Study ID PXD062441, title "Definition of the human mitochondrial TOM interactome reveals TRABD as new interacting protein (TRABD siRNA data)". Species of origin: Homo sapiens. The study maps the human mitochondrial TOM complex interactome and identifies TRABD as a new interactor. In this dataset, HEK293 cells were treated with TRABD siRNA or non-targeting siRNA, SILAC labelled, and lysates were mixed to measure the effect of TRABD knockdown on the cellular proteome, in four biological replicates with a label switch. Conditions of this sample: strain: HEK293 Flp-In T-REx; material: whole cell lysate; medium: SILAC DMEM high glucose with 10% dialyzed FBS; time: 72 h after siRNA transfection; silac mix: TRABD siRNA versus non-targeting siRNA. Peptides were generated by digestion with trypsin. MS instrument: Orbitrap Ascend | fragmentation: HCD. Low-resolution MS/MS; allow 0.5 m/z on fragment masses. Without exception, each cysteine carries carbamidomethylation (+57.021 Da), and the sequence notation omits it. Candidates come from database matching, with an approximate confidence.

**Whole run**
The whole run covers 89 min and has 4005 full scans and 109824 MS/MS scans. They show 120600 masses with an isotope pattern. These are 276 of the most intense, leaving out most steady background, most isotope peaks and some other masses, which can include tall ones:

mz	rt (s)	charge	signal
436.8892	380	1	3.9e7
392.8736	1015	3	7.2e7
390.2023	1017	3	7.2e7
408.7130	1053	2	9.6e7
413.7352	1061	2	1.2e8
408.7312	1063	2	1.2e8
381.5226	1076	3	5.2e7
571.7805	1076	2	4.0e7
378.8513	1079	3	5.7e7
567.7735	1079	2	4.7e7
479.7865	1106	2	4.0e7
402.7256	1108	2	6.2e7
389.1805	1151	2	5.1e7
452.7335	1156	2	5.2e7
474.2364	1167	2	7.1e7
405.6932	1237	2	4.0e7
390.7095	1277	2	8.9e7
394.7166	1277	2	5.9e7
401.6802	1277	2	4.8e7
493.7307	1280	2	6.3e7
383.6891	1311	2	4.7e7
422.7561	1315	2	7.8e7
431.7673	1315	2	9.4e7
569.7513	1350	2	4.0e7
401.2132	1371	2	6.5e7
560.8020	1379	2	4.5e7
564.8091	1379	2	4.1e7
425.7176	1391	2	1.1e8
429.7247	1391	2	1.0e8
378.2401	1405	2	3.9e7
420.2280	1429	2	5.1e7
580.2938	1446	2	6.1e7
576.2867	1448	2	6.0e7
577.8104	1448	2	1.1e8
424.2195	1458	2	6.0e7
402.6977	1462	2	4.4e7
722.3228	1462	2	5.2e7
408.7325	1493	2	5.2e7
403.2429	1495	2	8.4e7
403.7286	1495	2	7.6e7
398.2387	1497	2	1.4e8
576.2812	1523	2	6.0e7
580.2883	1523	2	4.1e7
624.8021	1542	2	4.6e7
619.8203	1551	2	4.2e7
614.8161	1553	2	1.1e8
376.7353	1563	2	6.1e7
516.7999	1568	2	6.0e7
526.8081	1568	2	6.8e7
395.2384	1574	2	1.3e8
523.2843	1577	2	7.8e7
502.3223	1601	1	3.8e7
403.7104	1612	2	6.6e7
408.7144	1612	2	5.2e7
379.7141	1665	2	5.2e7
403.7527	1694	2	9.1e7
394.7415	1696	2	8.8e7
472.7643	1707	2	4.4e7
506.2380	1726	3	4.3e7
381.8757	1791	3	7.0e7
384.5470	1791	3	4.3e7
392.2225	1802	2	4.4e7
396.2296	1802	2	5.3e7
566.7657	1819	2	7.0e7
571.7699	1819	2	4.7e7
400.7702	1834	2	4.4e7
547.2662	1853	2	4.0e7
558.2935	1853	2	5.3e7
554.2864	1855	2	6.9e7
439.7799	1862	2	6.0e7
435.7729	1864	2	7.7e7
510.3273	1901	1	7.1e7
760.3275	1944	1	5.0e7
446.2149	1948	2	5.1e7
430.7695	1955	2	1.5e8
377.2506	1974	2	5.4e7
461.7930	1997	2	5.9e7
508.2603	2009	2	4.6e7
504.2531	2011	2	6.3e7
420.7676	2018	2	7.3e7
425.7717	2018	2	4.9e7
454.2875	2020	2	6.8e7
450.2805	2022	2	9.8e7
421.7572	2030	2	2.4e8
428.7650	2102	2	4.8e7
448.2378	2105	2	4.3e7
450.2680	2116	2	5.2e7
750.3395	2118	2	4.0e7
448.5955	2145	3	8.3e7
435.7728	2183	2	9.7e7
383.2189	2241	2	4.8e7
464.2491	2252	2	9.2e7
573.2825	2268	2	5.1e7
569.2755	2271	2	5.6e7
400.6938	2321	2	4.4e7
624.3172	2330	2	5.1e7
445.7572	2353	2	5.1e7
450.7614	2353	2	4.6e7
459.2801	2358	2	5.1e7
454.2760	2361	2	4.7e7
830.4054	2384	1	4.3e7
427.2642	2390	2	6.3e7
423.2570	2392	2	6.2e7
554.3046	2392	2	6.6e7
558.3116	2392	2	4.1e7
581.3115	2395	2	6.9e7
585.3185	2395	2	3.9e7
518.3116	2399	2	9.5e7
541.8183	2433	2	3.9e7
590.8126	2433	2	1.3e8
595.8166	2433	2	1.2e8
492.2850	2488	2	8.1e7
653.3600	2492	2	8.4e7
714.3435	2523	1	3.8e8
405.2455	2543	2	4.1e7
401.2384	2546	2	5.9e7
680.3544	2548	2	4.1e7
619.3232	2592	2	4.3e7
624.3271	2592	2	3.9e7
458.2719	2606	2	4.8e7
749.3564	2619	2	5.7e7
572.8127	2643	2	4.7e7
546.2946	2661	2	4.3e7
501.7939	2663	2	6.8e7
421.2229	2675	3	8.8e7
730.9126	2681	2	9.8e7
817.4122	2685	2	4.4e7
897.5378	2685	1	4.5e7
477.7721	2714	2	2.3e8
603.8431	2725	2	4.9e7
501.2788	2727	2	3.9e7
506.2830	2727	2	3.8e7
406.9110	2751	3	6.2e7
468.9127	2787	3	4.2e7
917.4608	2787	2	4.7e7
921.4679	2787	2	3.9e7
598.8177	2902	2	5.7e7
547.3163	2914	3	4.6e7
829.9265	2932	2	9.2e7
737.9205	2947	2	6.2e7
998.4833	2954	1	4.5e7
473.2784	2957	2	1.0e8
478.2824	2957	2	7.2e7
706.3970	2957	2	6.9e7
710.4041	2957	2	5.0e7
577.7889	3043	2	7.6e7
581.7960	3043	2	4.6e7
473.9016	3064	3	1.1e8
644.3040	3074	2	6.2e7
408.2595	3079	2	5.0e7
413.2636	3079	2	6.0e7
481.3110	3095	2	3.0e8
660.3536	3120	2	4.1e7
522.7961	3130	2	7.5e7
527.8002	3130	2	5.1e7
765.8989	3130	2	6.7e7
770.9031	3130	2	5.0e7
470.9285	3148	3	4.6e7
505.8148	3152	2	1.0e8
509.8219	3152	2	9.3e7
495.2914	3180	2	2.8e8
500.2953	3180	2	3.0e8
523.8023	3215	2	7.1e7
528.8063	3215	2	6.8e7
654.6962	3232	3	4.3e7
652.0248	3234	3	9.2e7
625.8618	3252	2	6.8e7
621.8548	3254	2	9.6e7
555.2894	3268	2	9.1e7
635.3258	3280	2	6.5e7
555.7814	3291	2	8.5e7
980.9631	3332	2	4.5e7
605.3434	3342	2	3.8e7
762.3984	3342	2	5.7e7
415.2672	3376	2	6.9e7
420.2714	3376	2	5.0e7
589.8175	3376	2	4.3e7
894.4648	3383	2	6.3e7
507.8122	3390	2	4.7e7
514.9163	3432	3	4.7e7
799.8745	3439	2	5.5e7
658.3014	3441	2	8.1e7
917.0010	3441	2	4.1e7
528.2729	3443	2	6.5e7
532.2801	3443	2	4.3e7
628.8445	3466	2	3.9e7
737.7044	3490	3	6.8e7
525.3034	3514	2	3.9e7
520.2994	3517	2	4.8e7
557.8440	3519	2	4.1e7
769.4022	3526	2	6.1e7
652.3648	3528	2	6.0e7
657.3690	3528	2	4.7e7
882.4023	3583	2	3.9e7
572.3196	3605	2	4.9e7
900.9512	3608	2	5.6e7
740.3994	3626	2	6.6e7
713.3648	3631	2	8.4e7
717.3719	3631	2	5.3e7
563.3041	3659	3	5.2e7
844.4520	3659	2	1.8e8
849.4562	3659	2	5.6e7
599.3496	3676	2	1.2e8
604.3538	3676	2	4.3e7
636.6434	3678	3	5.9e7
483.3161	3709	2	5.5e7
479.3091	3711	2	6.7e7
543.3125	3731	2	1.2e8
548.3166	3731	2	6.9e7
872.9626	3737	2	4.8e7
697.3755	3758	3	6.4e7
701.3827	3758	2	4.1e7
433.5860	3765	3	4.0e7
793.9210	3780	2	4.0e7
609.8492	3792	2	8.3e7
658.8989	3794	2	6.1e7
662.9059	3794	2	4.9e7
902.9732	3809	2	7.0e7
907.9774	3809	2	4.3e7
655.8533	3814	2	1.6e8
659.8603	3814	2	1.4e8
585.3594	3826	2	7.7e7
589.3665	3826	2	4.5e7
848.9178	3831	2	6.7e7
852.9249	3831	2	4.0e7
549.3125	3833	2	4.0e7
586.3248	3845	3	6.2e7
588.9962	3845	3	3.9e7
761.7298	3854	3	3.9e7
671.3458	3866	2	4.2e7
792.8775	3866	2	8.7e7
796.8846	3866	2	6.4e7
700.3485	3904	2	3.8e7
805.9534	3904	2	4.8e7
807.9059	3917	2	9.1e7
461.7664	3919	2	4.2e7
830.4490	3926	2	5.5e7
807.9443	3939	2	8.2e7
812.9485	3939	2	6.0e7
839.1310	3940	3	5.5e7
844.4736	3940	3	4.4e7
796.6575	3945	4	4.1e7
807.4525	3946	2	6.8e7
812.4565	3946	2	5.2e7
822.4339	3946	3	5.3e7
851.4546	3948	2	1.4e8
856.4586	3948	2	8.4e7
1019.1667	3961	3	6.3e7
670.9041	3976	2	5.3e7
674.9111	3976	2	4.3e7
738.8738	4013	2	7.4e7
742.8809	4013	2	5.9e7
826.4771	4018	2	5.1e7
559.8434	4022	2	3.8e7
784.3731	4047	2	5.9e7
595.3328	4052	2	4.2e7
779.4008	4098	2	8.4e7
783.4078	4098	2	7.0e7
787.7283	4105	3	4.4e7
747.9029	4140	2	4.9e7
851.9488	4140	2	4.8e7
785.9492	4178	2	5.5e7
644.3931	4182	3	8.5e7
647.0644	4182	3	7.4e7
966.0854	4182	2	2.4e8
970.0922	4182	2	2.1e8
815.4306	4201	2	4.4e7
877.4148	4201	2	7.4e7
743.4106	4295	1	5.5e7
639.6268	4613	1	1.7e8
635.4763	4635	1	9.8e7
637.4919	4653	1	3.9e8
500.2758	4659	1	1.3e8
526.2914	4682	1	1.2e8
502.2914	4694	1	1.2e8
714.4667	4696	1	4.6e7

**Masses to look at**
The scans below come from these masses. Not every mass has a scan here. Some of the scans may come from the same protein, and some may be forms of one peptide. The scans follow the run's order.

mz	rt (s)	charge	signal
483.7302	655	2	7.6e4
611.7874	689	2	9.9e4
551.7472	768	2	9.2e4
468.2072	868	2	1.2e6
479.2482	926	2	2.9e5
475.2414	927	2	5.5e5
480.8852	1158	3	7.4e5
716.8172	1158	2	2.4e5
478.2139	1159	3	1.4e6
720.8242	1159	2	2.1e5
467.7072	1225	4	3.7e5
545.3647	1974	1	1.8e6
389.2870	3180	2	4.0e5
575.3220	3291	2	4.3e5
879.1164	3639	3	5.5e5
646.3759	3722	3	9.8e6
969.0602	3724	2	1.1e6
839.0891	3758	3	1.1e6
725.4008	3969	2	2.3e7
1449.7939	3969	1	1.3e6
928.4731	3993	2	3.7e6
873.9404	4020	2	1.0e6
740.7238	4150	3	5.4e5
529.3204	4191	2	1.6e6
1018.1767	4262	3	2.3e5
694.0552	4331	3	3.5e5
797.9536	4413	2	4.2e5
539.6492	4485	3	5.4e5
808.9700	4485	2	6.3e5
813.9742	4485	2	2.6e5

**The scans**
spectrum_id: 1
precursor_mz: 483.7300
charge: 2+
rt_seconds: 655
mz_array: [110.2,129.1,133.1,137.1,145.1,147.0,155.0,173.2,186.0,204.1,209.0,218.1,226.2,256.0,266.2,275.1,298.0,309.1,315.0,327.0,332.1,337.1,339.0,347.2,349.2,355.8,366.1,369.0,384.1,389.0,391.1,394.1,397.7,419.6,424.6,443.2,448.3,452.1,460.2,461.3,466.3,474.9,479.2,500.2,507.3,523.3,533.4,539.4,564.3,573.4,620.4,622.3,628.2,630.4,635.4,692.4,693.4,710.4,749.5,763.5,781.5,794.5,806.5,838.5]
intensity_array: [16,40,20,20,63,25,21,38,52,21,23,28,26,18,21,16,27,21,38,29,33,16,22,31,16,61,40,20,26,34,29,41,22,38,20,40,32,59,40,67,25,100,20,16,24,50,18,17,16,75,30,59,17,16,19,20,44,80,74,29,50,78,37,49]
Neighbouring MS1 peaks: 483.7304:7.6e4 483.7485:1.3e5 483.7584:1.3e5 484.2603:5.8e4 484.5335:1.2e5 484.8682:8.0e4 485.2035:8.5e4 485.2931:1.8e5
Matched peaks: 155.0 y1; 226.2 y2; 533.4 y5; 620.4 y6; 749.5 y7; 806.5 y8; 218.1 b2; 347.2 b3; 628.2 b6; 137.1 y1-H2O; 133.1 a1; 474.9 p-H2O²⁺; 110.2 immonium H
Proposed peptides:
1. CGESGHLAK(+8.01): very high, 99%
Protein: CCHC-type zinc finger nucleic acid binding protein (CNBP, P62633)

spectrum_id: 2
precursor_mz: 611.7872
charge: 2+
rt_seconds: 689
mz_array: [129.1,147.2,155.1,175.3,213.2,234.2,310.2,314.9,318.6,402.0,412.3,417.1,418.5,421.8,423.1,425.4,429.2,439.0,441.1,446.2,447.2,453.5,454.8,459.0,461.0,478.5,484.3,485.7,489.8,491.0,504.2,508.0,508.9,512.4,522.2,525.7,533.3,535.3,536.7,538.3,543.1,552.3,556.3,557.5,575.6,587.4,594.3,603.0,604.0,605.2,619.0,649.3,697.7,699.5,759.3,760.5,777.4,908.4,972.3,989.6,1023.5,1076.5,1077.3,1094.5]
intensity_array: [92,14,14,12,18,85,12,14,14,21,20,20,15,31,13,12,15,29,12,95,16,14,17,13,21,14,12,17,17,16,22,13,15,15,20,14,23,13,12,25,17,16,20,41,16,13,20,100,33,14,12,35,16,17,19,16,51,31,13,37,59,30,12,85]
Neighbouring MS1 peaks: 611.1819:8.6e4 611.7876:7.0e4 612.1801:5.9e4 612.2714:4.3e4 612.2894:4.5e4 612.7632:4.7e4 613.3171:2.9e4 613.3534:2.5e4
Matched peaks: 147.2 y1; 234.2 y2; 446.2 y4; 908.4 y8; 454.8 y8²⁺; 1023.5 y9; 512.4 y9²⁺; 1094.5 y10; 535.3 b5; 649.3 b6; 777.4 b7; 989.6 b9; 1076.5 b10; 129.1 y1-H2O; 429.2 y4-NH3; 556.3 y5-H2O; 759.3 b7-H2O; 972.3 b9-NH3; 603.0 p-H2O²⁺; 447.2 y4 isotope
Proposed peptides:
1. KADGYNQPDSK: very high, 99%
Protein: Heterogeneous nuclear ribonucleoprotein R (HNRNPR, O43390) (or a close relative)

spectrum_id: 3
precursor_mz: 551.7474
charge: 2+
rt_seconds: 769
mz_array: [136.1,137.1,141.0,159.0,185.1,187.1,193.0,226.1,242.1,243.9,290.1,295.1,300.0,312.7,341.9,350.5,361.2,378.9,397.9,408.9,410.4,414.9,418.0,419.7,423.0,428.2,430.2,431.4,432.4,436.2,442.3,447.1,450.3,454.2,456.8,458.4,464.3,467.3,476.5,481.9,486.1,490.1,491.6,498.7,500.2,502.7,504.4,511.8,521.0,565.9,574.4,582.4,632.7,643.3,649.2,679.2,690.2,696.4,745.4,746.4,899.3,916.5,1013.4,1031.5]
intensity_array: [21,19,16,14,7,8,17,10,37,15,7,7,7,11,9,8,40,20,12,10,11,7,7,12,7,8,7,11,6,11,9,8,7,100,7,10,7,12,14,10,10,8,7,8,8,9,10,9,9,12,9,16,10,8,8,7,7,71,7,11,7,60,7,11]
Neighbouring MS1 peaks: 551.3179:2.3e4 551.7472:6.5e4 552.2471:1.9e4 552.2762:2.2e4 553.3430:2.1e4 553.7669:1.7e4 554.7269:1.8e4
Matched peaks: 242.1 y2; 454.2 y4; 582.4 y5; 696.4 y6; 430.2 y7²⁺; 916.5 y8; 1031.5 y9; 187.1 b2; 649.2 b6; 746.4 b7; 1013.4 y9-H2O; 226.1 b3-H2O; 136.1 immonium Y
Proposed peptides:
1. ADGYNQPDSK(+8.01): very high, 99%
Protein: Heterogeneous nuclear ribonucleoprotein R (HNRNPR, O43390) (or a close relative)

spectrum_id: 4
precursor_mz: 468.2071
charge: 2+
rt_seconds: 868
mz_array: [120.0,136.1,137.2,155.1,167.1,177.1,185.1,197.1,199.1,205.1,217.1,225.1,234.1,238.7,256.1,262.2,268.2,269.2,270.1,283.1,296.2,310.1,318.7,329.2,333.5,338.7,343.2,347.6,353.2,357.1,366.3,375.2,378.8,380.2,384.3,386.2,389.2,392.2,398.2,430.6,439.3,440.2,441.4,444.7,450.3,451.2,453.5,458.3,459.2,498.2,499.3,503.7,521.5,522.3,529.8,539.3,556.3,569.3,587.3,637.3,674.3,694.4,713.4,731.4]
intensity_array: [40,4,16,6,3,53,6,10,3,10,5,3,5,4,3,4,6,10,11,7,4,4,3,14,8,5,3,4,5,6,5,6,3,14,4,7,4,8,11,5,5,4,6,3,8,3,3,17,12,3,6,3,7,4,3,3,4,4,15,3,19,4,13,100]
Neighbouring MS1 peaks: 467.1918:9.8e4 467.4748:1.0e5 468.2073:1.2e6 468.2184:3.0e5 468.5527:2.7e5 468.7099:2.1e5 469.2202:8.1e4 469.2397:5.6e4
Matched peaks: 185.1 y1; 329.2 y3; 458.3 y4; 587.3 y5; 674.3 y6; 731.4 y7; 205.1 b2; 262.2 b3; 167.1 y1-H2O; 569.3 y5-H2O; 713.4 y7-H2O; 177.1 a2; 234.1 a3; 450.3 a5; 120.0 immonium F
Proposed peptides:
1. GFGSEEGSR(+10.01): very high, 99%
Protein: RNA-binding protein 8A (RBM8A, Q9Y5S9)

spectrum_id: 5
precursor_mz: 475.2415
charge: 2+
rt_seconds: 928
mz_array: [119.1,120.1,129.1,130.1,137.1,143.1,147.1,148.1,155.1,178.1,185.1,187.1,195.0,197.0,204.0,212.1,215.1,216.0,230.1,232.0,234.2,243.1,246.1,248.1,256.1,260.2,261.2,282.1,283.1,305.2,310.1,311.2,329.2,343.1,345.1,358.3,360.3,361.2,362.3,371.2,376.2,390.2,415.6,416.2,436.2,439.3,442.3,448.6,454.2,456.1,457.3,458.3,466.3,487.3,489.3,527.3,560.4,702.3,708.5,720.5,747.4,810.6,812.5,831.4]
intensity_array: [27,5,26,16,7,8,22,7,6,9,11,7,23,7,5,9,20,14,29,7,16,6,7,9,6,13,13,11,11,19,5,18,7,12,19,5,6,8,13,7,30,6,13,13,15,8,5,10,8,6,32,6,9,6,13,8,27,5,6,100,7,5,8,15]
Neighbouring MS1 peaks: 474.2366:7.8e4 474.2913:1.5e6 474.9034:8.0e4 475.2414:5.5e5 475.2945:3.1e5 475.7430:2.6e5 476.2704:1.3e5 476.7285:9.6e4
Matched peaks: 147.1 y1; 234.2 y2; 305.2 y3; 376.2 y4; 489.3 y5; 560.4 y6; 720.5 y7; 230.1 b2; 390.2 b3; 129.1 y1-H2O; 358.3 y4-H2O; 702.3 y7-H2O; 831.4 y8-NH3; 212.1 b2-H2O; 362.3 a3; 466.3 p-H2O²⁺
Proposed peptides:
1. TQCALAASK: very high, 99%
Protein: Vacuolar protein sorting-associated protein 35 (VPS35, Q96QK1)

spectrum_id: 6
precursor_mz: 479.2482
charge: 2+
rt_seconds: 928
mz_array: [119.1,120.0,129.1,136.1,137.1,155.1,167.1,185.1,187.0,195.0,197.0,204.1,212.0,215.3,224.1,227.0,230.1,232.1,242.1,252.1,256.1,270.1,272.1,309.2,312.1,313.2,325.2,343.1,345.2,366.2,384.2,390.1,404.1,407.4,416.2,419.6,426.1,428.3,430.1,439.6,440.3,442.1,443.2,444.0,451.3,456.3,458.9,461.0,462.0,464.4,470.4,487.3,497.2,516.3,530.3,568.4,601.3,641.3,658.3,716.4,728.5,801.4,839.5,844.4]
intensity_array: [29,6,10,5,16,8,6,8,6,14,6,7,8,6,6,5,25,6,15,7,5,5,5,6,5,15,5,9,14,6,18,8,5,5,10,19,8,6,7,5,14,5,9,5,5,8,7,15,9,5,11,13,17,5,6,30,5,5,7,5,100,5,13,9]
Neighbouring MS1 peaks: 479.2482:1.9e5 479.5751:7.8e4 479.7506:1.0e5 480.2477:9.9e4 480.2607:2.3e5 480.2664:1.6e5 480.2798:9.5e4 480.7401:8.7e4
Compared with scan 5, this peptide measures about 8.01 Da heavier. The peaks in common include that scan's b2 and b3. Moved by the same mass: that scan's y1 to 155.1, y2 to 242.1, y3 to 313.2, y4 to 384.2, y5 to 497.2.
Matched peaks: 155.1 y1; 242.1 y2; 313.2 y3; 384.2 y4; 497.2 y5; 568.4 y6; 728.5 y7; 230.1 b2; 390.1 b3; 461.0 b4; 716.4 b7; 137.1 y1-H2O; 224.1 y2-H2O; 366.2 y4-H2O; 212.0 b2-H2O; 443.2 b4-H2O; 470.4 p-H2O²⁺
Proposed peptides:
1. TQCALAASK(+8.01): very high, 99%
Protein: Vacuolar protein sorting-associated protein 35 (VPS35, Q96QK1)

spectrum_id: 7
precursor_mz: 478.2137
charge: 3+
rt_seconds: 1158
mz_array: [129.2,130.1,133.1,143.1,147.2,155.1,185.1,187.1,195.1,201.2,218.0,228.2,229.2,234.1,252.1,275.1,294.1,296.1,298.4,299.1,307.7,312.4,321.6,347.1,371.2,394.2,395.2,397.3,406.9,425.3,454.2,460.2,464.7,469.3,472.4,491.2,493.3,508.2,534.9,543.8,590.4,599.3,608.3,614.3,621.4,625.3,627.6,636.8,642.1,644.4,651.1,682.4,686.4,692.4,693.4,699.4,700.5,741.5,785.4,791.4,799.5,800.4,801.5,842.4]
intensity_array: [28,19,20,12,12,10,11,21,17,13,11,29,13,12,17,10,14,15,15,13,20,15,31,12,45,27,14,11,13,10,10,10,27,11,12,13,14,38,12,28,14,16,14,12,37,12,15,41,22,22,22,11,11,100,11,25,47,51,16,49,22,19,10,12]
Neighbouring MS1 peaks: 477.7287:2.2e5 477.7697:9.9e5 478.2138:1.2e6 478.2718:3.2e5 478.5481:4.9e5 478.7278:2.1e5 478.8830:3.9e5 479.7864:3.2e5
Matched peaks: 147.2 y1; 234.1 y2; 394.2 y3; 508.2 y4; 621.4 y5; 692.4 y6; 791.4 y7; 464.7 y8²⁺; 493.3 y9²⁺; 543.8 y10²⁺; 608.3 y11²⁺; 636.8 y12²⁺; 218.0 b2; 347.1 b3; 321.6 b6²⁺; 741.5 b7; 371.2 b7²⁺; 406.9 b8²⁺; 491.2 y4-NH3; 133.1 a1; 472.4 p-H2O³⁺; 693.4 y6 isotope
Proposed peptides:
1. CGETGHVAINCSK: very high, 99%
Protein: CCHC-type zinc finger nucleic acid binding protein (CNBP, P62633)

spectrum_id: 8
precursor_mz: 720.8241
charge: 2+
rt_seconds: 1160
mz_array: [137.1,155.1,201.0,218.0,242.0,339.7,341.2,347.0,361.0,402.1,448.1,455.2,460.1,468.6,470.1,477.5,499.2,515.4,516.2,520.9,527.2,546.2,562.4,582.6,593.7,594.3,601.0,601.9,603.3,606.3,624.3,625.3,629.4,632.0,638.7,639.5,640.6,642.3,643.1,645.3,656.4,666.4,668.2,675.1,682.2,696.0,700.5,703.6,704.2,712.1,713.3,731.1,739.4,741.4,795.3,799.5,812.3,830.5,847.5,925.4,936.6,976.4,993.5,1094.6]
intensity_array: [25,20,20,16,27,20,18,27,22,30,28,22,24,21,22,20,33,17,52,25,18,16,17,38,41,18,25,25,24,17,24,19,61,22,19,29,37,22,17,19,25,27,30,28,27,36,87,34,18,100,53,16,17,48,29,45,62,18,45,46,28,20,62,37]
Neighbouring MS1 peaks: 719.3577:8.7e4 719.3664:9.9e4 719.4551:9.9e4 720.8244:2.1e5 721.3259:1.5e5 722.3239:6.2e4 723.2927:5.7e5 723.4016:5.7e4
Relative to scan 7, this peptide measures about 8.01 Da heavier. The peaks in common include that scan's b2, b3 and b7. Shifted by that mass: that scan's y1 to 155.1, y2 to 242.0, y3 to 402.1, y4 to 516.2, y5 to 629.4.
Matched peaks: 155.1 y1; 242.0 y2; 402.1 y3; 516.2 y4; 629.4 y5; 700.5 y6; 799.5 y7; 936.6 y8; 993.5 y9; 1094.6 y10; 218.0 b2; 347.0 b3; 448.1 b4; 642.3 b6; 741.4 b7; 812.3 b8; 925.4 b9; 137.1 y1-H2O; 624.3 b6-H2O; 712.1 p-H2O²⁺
Proposed peptides:
1. CGETGHVAINCSK(+8.01): very high, 99%
Protein: CCHC-type zinc finger nucleic acid binding protein (CNBP, P62633)

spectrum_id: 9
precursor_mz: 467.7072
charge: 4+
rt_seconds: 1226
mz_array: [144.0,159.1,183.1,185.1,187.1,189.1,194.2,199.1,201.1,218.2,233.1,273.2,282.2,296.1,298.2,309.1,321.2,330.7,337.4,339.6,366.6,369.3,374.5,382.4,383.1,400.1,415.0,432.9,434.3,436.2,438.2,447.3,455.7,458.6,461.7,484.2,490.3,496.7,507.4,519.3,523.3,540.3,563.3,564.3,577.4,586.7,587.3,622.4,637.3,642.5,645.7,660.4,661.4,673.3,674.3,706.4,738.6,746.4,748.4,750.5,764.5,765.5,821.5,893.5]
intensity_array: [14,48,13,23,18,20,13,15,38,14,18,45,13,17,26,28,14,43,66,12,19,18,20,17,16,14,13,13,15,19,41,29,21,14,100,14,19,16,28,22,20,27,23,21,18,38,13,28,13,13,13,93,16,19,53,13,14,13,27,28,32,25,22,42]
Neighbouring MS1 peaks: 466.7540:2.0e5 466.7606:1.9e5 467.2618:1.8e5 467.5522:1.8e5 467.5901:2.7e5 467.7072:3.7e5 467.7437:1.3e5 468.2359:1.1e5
Matched peaks: 185.1 y1; 369.3 y3; 563.3 y5; 660.4 y6; 330.7 y6²⁺; 507.4 y9²⁺; 750.5 b12²⁺; 400.1 b3-H2O; 661.4 y6 isotope
Proposed peptides:
1. EQCCYNCGK(+8.01)PGHLAR(+10.01): very high, 99%
Protein: CCHC-type zinc finger nucleic acid binding protein (CNBP, P62633)

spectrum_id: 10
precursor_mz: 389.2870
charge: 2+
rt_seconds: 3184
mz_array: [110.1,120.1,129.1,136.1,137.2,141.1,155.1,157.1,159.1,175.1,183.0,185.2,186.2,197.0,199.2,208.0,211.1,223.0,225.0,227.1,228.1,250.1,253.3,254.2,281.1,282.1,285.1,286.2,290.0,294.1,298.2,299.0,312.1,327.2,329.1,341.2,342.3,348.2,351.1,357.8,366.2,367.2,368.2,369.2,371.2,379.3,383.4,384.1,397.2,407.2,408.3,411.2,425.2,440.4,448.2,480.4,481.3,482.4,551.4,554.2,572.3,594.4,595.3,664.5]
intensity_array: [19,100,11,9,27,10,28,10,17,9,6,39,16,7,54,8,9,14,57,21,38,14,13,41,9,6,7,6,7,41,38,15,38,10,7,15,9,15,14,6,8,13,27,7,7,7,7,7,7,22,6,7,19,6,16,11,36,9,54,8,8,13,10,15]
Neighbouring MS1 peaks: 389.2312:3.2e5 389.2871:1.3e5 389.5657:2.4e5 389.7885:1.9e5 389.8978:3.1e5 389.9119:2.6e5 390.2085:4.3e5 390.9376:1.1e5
Matched peaks: 155.1 y1; 254.2 y2; 367.2 y3; 480.4 y4; 551.4 y5; 664.5 y6; 227.1 b2; 298.2 b3; 411.2 b4; 199.2 a2; 383.4 a4
Proposed peptides:
1. LIALLVK(+8.01): very high, 99%
Protein: CCR4-NOT transcription complex subunit 1 (CNOT1, A5YKK6)

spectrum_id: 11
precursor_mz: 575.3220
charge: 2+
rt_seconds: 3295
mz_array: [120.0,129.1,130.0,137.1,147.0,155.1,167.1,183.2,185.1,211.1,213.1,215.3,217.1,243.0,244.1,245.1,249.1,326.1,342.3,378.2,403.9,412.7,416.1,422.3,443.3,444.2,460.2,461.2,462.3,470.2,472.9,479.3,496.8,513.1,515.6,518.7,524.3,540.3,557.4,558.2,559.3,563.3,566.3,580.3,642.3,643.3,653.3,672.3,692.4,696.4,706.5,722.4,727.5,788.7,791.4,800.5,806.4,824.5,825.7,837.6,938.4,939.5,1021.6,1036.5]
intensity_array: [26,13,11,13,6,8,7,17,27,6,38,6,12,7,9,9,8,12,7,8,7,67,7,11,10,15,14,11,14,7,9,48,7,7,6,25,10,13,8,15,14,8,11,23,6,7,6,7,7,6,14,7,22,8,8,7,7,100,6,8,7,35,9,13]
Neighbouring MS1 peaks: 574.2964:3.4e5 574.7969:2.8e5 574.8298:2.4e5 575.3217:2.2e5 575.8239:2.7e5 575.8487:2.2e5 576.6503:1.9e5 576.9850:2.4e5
Matched peaks: 155.1 y1; 479.3 y4; 580.3 y5; 727.5 y6; 824.5 y7; 412.7 y7²⁺; 939.5 y8; 470.2 y8²⁺; 1036.5 y9; 518.7 y9²⁺; 211.1 b2; 326.1 b3; 137.1 y1-H2O; 462.3 y4-NH3; 563.3 y5-NH3; 806.4 y7-H2O; 653.3 b6-H2O; 183.2 a2; 643.3 a6; 566.3 p-H2O²⁺; 120.0 immonium F; 825.7 y7 isotope
Proposed peptides:
1. LPDPFTPNLK(+8.01): very high, 99%
Protein: CCR4-NOT transcription complex subunit 1 (CNOT1, A5YKK6)

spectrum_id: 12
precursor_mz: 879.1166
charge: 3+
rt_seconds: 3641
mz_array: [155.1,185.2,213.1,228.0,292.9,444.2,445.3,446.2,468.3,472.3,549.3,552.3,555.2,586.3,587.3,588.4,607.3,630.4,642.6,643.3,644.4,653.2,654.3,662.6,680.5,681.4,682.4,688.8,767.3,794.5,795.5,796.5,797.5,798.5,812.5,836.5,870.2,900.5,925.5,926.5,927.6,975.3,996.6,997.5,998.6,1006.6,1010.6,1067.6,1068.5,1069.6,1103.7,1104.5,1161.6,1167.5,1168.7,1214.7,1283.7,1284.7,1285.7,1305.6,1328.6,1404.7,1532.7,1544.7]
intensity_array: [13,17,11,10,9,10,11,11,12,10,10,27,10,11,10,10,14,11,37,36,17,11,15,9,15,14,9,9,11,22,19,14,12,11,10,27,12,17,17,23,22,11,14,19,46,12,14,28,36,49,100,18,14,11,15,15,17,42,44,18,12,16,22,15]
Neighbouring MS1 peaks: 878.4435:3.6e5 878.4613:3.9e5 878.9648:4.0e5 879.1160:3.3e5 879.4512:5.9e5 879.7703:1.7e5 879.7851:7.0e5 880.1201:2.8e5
Matched peaks: 549.3 y5; 836.5 y8; 1006.6 y10; 1103.7 y11; 812.5 b8; 998.6 b10; 1161.6 b11; 1305.6 b13; 1404.7 b14; 1532.7 b15; 767.3 b15²⁺; 900.5 b18²⁺; 1167.5 b23²⁺; 680.5 b7-NH3; 794.5 b8-H2O; 1104.5 y11 isotope
Proposed peptides:
1. KYGGPPPDSVYSGVQPGIGTEVFVGK: high, 90%
Protein: Heterogeneous nuclear ribonucleoprotein R (HNRNPR, O43390)

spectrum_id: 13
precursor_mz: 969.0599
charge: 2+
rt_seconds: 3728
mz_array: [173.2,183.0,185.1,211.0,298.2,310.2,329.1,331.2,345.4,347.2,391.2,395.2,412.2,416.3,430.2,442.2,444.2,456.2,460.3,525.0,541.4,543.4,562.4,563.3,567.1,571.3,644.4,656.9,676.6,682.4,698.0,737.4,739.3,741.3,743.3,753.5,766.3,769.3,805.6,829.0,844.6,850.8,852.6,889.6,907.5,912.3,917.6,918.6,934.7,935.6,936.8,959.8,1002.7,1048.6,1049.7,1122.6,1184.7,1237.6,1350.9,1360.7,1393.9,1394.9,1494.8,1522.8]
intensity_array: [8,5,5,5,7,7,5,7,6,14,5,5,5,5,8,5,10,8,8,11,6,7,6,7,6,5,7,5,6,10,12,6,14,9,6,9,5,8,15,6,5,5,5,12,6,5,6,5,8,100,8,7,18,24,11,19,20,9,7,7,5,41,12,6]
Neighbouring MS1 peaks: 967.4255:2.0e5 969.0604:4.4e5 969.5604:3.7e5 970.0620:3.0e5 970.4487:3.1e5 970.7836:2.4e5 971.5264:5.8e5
Matched peaks: 185.1 y1; 456.2 y4; 682.4 y6; 739.3 y7; 935.6 y9; 1048.6 y10; 525.0 y10²⁺; 1184.7 y11; 1394.9 y13; 698.0 y13²⁺; 805.6 y16²⁺; 543.4 b6; 753.5 b8; 889.6 b9; 1002.7 b10; 917.6 y9-H2O; 310.2 b3-H2O; 444.2 a5; 936.8 y9 isotope; 1049.7 y10 isotope
Proposed peptides:
1. VLDSGAPIK(+8.01)IPVGPETLGR(+10.01): very high, 99%
Protein: ATP synthase F(1) complex subunit beta, mitochondrial (ATP5F1B, P06576)

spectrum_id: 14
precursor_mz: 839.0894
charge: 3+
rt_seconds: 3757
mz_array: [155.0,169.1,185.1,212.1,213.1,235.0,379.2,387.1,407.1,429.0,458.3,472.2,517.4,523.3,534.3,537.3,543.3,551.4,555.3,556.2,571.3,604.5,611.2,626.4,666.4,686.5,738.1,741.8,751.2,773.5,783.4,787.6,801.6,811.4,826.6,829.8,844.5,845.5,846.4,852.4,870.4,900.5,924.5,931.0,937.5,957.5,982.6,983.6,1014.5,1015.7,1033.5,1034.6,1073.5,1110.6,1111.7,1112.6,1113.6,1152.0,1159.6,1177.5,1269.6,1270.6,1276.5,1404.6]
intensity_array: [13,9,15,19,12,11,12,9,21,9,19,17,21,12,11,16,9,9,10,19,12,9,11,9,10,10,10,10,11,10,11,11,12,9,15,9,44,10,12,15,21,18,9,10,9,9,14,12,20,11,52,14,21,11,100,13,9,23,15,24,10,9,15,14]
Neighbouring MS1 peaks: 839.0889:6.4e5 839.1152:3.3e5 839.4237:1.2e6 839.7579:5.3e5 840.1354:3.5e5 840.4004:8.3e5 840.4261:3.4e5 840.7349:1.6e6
Matched peaks: 155.0 y1; 212.1 y2; 458.3 y4; 686.5 y6; 787.6 y7; 844.5 y8; 957.5 y9; 1014.5 y10; 1111.7 y11; 741.8 y15²⁺; 472.2 b5; 870.4 b9; 1033.5 b10; 1177.5 b12; 1276.5 b13; 1404.6 b14; 551.4 b6-H2O; 666.4 b7-H2O; 852.4 b9-H2O; 1159.6 b12-H2O; 845.5 y8 isotope; 1015.7 y10 isotope; 1034.6 b10 isotope; 1112.6 y11 isotope
Proposed peptides:
1. YGGPPPDSVYSGVQPGIGTEVFVGK(+8.01): very high, 99%
Protein: Heterogeneous nuclear ribonucleoprotein R (HNRNPR, O43390)

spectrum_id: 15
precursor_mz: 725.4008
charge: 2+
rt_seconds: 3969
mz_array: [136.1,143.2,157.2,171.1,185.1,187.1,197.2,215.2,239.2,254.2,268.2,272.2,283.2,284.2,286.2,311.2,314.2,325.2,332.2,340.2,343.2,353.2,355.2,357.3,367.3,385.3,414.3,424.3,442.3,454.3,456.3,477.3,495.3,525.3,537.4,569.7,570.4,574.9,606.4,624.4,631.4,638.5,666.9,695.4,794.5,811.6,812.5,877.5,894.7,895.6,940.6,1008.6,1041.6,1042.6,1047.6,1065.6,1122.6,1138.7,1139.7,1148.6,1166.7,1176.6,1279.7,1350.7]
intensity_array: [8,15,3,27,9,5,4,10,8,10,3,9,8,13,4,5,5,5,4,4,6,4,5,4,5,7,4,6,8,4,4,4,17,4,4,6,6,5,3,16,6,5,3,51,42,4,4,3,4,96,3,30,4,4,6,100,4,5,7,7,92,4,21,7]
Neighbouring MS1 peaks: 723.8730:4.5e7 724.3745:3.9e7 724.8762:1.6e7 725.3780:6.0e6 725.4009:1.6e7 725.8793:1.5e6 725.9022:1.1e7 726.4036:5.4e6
Matched peaks: 185.1 y1; 332.2 y2; 495.3 y3; 624.4 y4; 695.4 y5; 794.5 y6; 895.6 y7; 1008.6 y8; 1065.6 y9; 1166.7 y10; 1279.7 y11; 1350.7 y12; 171.1 b2; 284.2 b3; 385.3 b4; 442.3 b5; 314.2 y2-H2O; 477.3 y3-H2O; 606.4 y4-H2O; 877.5 y7-H2O; 1047.6 y9-H2O; 1148.6 y10-H2O; 367.3 b4-H2O; 424.3 b5-H2O; 537.4 b6-H2O; 638.5 b7-H2O; 143.2 a2; 357.3 a4; 414.3 a5; 136.1 immonium Y
Proposed peptides:
1. VALTGLTVAEYFR(+10.01): very high, 99%
Protein: ATP synthase F(1) complex subunit beta, mitochondrial (ATP5F1B, P06576)

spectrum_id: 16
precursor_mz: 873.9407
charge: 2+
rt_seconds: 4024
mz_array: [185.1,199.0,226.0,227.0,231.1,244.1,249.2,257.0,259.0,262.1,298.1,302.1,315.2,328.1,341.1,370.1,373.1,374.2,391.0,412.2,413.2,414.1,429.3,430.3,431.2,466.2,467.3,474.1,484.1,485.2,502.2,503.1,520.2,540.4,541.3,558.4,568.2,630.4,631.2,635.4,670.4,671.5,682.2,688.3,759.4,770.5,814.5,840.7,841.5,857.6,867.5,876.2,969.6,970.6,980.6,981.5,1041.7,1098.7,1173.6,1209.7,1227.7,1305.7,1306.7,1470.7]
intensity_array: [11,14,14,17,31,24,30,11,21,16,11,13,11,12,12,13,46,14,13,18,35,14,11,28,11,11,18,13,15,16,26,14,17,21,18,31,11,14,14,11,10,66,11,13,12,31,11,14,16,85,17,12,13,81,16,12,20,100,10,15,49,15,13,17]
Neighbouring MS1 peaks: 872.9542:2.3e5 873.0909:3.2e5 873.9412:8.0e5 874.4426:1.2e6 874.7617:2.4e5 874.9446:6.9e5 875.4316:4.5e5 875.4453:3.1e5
Matched peaks: 302.1 y2; 430.3 y3; 558.4 y4; 671.5 y5; 770.5 y6; 857.6 y7; 429.3 y7²⁺; 970.6 y8; 1041.7 y9; 1098.7 y10; 1227.7 y11; 1470.7 y13; 520.2 b4; 412.2 y3-H2O; 540.4 y4-H2O; 1209.7 y11-H2O; 373.1 b3-H2O; 502.2 b4-H2O; 631.2 b5-H2O; 688.3 b6-H2O; 759.4 b7-H2O; 249.2 a2; 431.2 y3 isotope
Proposed peptides:
1. EFNEEGALSVLQQFK(+8.01): very high, 99%
Protein: Heterogeneous nuclear ribonucleoprotein R (HNRNPR, O43390)

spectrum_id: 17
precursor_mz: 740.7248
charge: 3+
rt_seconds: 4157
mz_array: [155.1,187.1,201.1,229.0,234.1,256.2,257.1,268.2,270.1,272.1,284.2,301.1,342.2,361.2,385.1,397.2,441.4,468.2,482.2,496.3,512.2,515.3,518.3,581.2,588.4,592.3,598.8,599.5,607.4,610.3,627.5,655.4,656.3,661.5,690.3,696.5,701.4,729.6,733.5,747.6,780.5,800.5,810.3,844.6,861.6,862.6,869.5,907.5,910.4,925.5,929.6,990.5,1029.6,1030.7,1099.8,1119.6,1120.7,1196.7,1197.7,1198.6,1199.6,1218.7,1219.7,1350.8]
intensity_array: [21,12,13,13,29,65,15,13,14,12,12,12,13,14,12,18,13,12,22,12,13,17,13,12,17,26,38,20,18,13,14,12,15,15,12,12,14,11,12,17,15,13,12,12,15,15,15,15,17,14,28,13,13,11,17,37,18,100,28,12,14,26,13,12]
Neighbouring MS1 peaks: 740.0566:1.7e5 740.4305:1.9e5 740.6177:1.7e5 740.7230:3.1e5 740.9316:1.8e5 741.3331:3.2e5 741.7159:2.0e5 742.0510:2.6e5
Matched peaks: 155.1 y1; 270.1 y2; 385.1 y3; 482.2 y4; 610.3 y5; 910.4 y7; 1350.8 y11; 810.3 y14²⁺; 925.5 y16²⁺; 201.1 b2; 599.5 b12²⁺; 656.3 b13²⁺; 592.3 y5-H2O
Proposed peptides:
1. VTGLTEGLVDVILYHQPDDK(+8.01): very high, 99%
Protein: a variant or close relative of Heterogeneous nuclear ribonucleoprotein R (HNRNPR, O43390)

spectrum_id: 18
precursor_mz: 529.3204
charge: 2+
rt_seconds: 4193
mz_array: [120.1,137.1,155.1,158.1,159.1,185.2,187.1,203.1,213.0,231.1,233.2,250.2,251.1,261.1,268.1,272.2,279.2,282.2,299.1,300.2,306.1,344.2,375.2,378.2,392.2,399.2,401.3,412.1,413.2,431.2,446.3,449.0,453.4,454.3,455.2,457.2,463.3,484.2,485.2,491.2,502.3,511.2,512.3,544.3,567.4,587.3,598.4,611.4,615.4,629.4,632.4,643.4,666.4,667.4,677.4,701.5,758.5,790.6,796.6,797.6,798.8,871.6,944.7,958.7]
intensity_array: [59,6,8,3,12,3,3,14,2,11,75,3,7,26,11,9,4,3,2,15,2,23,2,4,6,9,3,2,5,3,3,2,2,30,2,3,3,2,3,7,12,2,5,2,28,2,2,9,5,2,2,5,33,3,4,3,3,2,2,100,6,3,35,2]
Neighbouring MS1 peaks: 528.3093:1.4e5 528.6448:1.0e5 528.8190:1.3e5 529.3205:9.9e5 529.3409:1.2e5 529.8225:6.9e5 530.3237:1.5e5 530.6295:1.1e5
Matched peaks: 155.1 y1; 268.1 y2; 454.3 y3; 567.4 y4; 666.4 y5; 797.6 y6; 399.2 y6²⁺; 944.7 y7; 261.1 b2; 392.2 b3; 491.2 b4; 137.1 y1-H2O; 250.2 y2-H2O; 251.1 y2-NH3; 233.2 a2; 463.3 a4; 120.1 immonium F; 159.1 immonium W; 455.2 y3 isotope; 667.4 y5 isotope
Proposed peptides:
1. LFMVLWLK(+8.01): very high, 99%
Protein: Chloride intracellular channel protein 1 (CLIC1, O00299)

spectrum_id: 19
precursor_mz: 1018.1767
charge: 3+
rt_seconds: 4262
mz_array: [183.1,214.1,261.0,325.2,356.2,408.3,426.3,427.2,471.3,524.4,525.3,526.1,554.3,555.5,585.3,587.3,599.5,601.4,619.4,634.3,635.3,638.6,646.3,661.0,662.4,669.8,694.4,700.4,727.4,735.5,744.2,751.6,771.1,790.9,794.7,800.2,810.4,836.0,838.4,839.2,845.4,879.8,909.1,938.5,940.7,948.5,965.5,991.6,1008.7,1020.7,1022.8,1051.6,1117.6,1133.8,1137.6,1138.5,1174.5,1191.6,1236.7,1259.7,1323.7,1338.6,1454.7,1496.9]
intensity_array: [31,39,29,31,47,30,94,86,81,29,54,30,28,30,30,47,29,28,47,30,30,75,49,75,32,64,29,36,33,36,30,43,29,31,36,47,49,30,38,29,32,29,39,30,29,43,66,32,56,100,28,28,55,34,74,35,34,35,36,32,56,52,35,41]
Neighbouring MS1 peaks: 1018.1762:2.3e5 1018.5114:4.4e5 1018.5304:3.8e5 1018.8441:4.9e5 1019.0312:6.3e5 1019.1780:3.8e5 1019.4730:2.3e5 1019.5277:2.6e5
Matched peaks: 325.2 y3; 426.3 y4; 525.3 y5; 638.6 y6; 751.6 y7; 1008.7 y9; 1137.6 y10; 1236.7 y11; 1323.7 y12; 1454.7 y13; 694.4 b6; 965.5 b9; 1191.6 b11; 1338.6 b12; 669.8 b12²⁺; 735.5 b13²⁺; 800.2 b14²⁺; 909.1 b16²⁺; 1022.8 b18²⁺; 408.3 y4-H2O; 1138.5 y10 isotope
Proposed peptides:
1. QFAPIHAEAPEFMEMSVEQEILVTGIK(+8.01): very high, 98%
Protein: ATP synthase F(1) complex subunit beta, mitochondrial (ATP5F1B, P06576)

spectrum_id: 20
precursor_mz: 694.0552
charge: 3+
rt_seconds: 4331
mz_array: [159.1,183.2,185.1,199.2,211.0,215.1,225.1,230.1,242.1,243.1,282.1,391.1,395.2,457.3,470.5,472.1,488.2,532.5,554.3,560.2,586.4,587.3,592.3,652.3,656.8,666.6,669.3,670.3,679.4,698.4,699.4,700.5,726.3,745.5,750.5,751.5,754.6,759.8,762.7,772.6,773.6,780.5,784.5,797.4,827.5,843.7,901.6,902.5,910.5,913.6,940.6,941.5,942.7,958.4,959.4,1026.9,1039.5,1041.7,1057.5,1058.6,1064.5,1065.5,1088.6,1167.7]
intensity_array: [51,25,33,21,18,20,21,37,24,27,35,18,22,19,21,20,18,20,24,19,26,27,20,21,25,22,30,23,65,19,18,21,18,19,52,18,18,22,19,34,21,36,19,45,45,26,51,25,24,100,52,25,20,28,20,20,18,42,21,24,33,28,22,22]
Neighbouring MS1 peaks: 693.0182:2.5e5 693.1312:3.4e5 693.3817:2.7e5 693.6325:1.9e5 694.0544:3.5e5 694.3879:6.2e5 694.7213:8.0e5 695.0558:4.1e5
Matched peaks: 185.1 y1; 282.1 y2; 395.2 y3; 679.4 y6; 750.5 y7; 913.6 y8; 457.3 y8²⁺; 1041.7 y9; 698.4 b6; 827.5 b7; 940.6 b8; 1039.5 b9; 1167.7 b10; 843.7 b15²⁺; 751.5 y7 isotope; 941.5 b8 isotope
Proposed peptides:
1. K(+8.01)VADLYELVQYAGNIIPR(+10.01): very high, 99%
Protein: Vacuolar protein sorting-associated protein 35 (VPS35, Q96QK1)

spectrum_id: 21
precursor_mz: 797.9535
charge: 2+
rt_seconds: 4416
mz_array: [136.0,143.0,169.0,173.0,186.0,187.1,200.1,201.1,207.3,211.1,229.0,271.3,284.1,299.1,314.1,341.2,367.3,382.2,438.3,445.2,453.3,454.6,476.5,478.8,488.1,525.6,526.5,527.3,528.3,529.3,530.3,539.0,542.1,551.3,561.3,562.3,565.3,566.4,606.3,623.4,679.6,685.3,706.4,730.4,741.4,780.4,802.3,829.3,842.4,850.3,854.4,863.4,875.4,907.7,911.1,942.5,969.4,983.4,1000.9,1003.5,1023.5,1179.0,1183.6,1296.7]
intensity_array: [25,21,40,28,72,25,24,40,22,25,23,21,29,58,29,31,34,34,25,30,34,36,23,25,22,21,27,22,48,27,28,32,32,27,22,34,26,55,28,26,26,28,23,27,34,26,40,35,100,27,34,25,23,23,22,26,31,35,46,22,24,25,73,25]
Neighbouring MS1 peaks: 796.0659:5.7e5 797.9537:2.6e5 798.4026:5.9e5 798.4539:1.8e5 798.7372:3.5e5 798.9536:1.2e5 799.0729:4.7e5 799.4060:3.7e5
Matched peaks: 382.2 y4; 453.3 y5; 566.4 y6; 842.4 y8; 478.8 y9²⁺; 1183.6 y11; 1296.7 y12; 186.0 b2; 299.1 b3; 169.0 b2-NH3; 623.4 b6-NH3; 271.3 a3; 526.5 y10-H2O²⁺ or b5
Proposed peptides:
1. ANLINNIFELAGLGK(+8.01): very high, 99%
Protein: Leucyl-cystinyl aminopeptidase (LNPEP, Q9UIQ6)

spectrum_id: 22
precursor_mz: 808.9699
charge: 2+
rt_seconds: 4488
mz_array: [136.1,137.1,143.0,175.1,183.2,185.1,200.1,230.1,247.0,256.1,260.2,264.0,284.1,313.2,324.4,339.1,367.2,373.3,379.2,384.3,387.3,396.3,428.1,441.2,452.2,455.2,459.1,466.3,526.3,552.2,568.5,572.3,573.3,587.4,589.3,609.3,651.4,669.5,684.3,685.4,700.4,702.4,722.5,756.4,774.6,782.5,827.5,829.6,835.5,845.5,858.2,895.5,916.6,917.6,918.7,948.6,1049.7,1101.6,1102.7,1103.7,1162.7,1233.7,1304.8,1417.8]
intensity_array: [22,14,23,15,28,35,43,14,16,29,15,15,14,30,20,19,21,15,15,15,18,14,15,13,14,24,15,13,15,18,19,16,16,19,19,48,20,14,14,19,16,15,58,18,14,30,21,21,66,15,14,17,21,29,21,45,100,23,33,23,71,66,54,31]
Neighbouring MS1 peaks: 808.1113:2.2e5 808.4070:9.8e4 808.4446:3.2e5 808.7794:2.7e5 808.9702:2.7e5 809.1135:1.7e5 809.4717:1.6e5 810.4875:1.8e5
Matched peaks: 175.1 y1; 552.2 y4; 609.3 y5; 722.5 y6; 835.5 y7; 948.6 y8; 1049.7 y9; 1162.7 y10; 1233.7 y11; 1304.8 y12; 1417.8 y13; 200.1 b2; 313.2 b3; 384.3 b4; 455.2 b5; 568.5 b6; 669.5 b7; 782.5 b8; 895.5 b9; 183.2 b2-NH3; 367.2 b4-NH3; 651.4 b7-H2O
Proposed peptides:
1. AQLAAITLIIGTFER: very high, 99%
Protein: Vacuolar protein sorting-associated protein 35 (VPS35, Q96QK1)

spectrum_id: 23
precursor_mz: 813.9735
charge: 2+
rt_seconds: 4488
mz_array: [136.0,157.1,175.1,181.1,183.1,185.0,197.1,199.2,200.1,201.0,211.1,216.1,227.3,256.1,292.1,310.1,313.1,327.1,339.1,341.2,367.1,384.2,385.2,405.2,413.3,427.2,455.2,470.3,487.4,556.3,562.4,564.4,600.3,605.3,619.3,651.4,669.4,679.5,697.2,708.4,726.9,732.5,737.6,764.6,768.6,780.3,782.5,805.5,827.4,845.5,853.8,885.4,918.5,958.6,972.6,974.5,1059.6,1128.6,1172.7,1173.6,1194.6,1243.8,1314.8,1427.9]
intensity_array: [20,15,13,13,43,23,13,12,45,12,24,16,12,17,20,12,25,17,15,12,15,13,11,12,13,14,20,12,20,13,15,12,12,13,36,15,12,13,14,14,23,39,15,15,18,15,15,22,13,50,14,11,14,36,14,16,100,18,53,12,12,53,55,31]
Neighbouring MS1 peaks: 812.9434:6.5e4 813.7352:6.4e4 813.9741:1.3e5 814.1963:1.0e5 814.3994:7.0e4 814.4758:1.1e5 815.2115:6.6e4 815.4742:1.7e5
Relative to scan 22, this peptide measures about 10.01 Da heavier. The peaks in common include that scan's b2, b3, b4, b5, b7 and b8. Moved by the same mass: scan 22's y1 to 185.0, y4 to 562.4, y5 to 619.3, y6 to 732.5, y7 to 845.5.
Matched peaks: 185.0 y1; 562.4 y4; 619.3 y5; 732.5 y6; 845.5 y7; 958.6 y8; 1059.6 y9; 1172.7 y10; 1243.8 y11; 1314.8 y12; 1427.9 y13; 200.1 b2; 313.1 b3; 384.2 b4; 455.2 b5; 669.4 b7; 782.5 b8; 827.4 y7-H2O; 183.1 b2-NH3; 367.1 b4-NH3; 651.4 b7-H2O; 427.2 a5; 1173.6 y10 isotope
Proposed peptides:
1. AQLAAITLIIGTFER(+10.01): very high, 99%
Protein: Vacuolar protein sorting-associated protein 35 (VPS35, Q96QK1)

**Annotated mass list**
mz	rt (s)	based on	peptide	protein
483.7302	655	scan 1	CGESGHLAK(+8.01)	CNBP
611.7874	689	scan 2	KADGYNQPDSK	HNRNPR (or a close relative)
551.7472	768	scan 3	ADGYNQPDSK(+8.01)	HNRNPR (or a close relative)
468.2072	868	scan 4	GFGSEEGSR(+10.01)	RBM8A
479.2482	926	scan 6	TQCALAASK(+8.01)	VPS35
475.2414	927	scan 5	TQCALAASK	VPS35
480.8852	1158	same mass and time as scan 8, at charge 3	CGETGHVAINCSK(+8.01)	CNBP
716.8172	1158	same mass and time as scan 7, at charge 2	CGETGHVAINCSK	CNBP
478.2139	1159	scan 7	CGETGHVAINCSK	CNBP
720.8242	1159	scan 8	CGETGHVAINCSK(+8.01)	CNBP
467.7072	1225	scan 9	EQCCYNCGK(+8.01)PGHLAR(+10.01)	CNBP
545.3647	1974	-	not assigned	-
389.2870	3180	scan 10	LIALLVK(+8.01)	CNOT1
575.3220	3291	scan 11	LPDPFTPNLK(+8.01)	CNOT1
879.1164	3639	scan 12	KYGGPPPDSVYSGVQPGIGTEVFVGK	HNRNPR
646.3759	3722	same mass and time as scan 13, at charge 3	VLDSGAPIK(+8.01)IPVGPETLGR(+10.01)	ATP5F1B
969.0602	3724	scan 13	VLDSGAPIK(+8.01)IPVGPETLGR(+10.01)	ATP5F1B
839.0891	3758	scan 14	YGGPPPDSVYSGVQPGIGTEVFVGK(+8.01)	HNRNPR
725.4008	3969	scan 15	VALTGLTVAEYFR(+10.01)	ATP5F1B
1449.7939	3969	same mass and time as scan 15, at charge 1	VALTGLTVAEYFR(+10.01)	ATP5F1B
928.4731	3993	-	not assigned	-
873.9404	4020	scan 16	EFNEEGALSVLQQFK(+8.01)	HNRNPR
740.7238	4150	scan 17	VTGLTEGLVDVILYHQPDDK(+8.01)	a variant or close relative of HNRNPR
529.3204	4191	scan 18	LFMVLWLK(+8.01)	CLIC1
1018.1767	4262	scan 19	QFAPIHAEAPEFMEMSVEQEILVTGIK(+8.01)	ATP5F1B
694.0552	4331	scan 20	K(+8.01)VADLYELVQYAGNIIPR(+10.01)	VPS35
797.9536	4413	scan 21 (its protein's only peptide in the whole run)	ANLINNIFELAGLGK(+8.01)	LNPEP (rests on one peptide)
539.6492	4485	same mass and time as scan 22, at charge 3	AQLAAITLIIGTFER	VPS35
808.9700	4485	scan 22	AQLAAITLIIGTFER	VPS35
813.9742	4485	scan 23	AQLAAITLIIGTFER(+10.01)	VPS35

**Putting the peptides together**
- Scans 1, 7, 8 and 9: 3 peptides of CCHC-type zinc finger nucleic acid binding protein (CNBP, P62633). These scans cover residues 57-65, 95-109 and 140-152 of its 177 residues.
- Scans 2, 3, 12, 14, 16 and 17: 6 peptides of Heterogeneous nuclear ribonucleoprotein R (HNRNPR, O43390) or of its close relatives.
- Scans 5, 6, 20, 22 and 23: 3 peptides of Vacuolar protein sorting-associated protein 35 (VPS35, Q96QK1). These scans cover residues 90-107, 623-637 and 651-659 of its 796 residues.
- Scans 10 and 11: 2 peptides of CCR4-NOT transcription complex subunit 1 (CNOT1, A5YKK6). These scans cover residues 1942-1948 and 2142-2151 of its 2376 residues.
- Scans 13, 15 and 19: 3 peptides of ATP synthase F(1) complex subunit beta, mitochondrial (ATP5F1B, P06576). These scans cover residues 125-143, 162-188 and 282-294 of its 529 residues.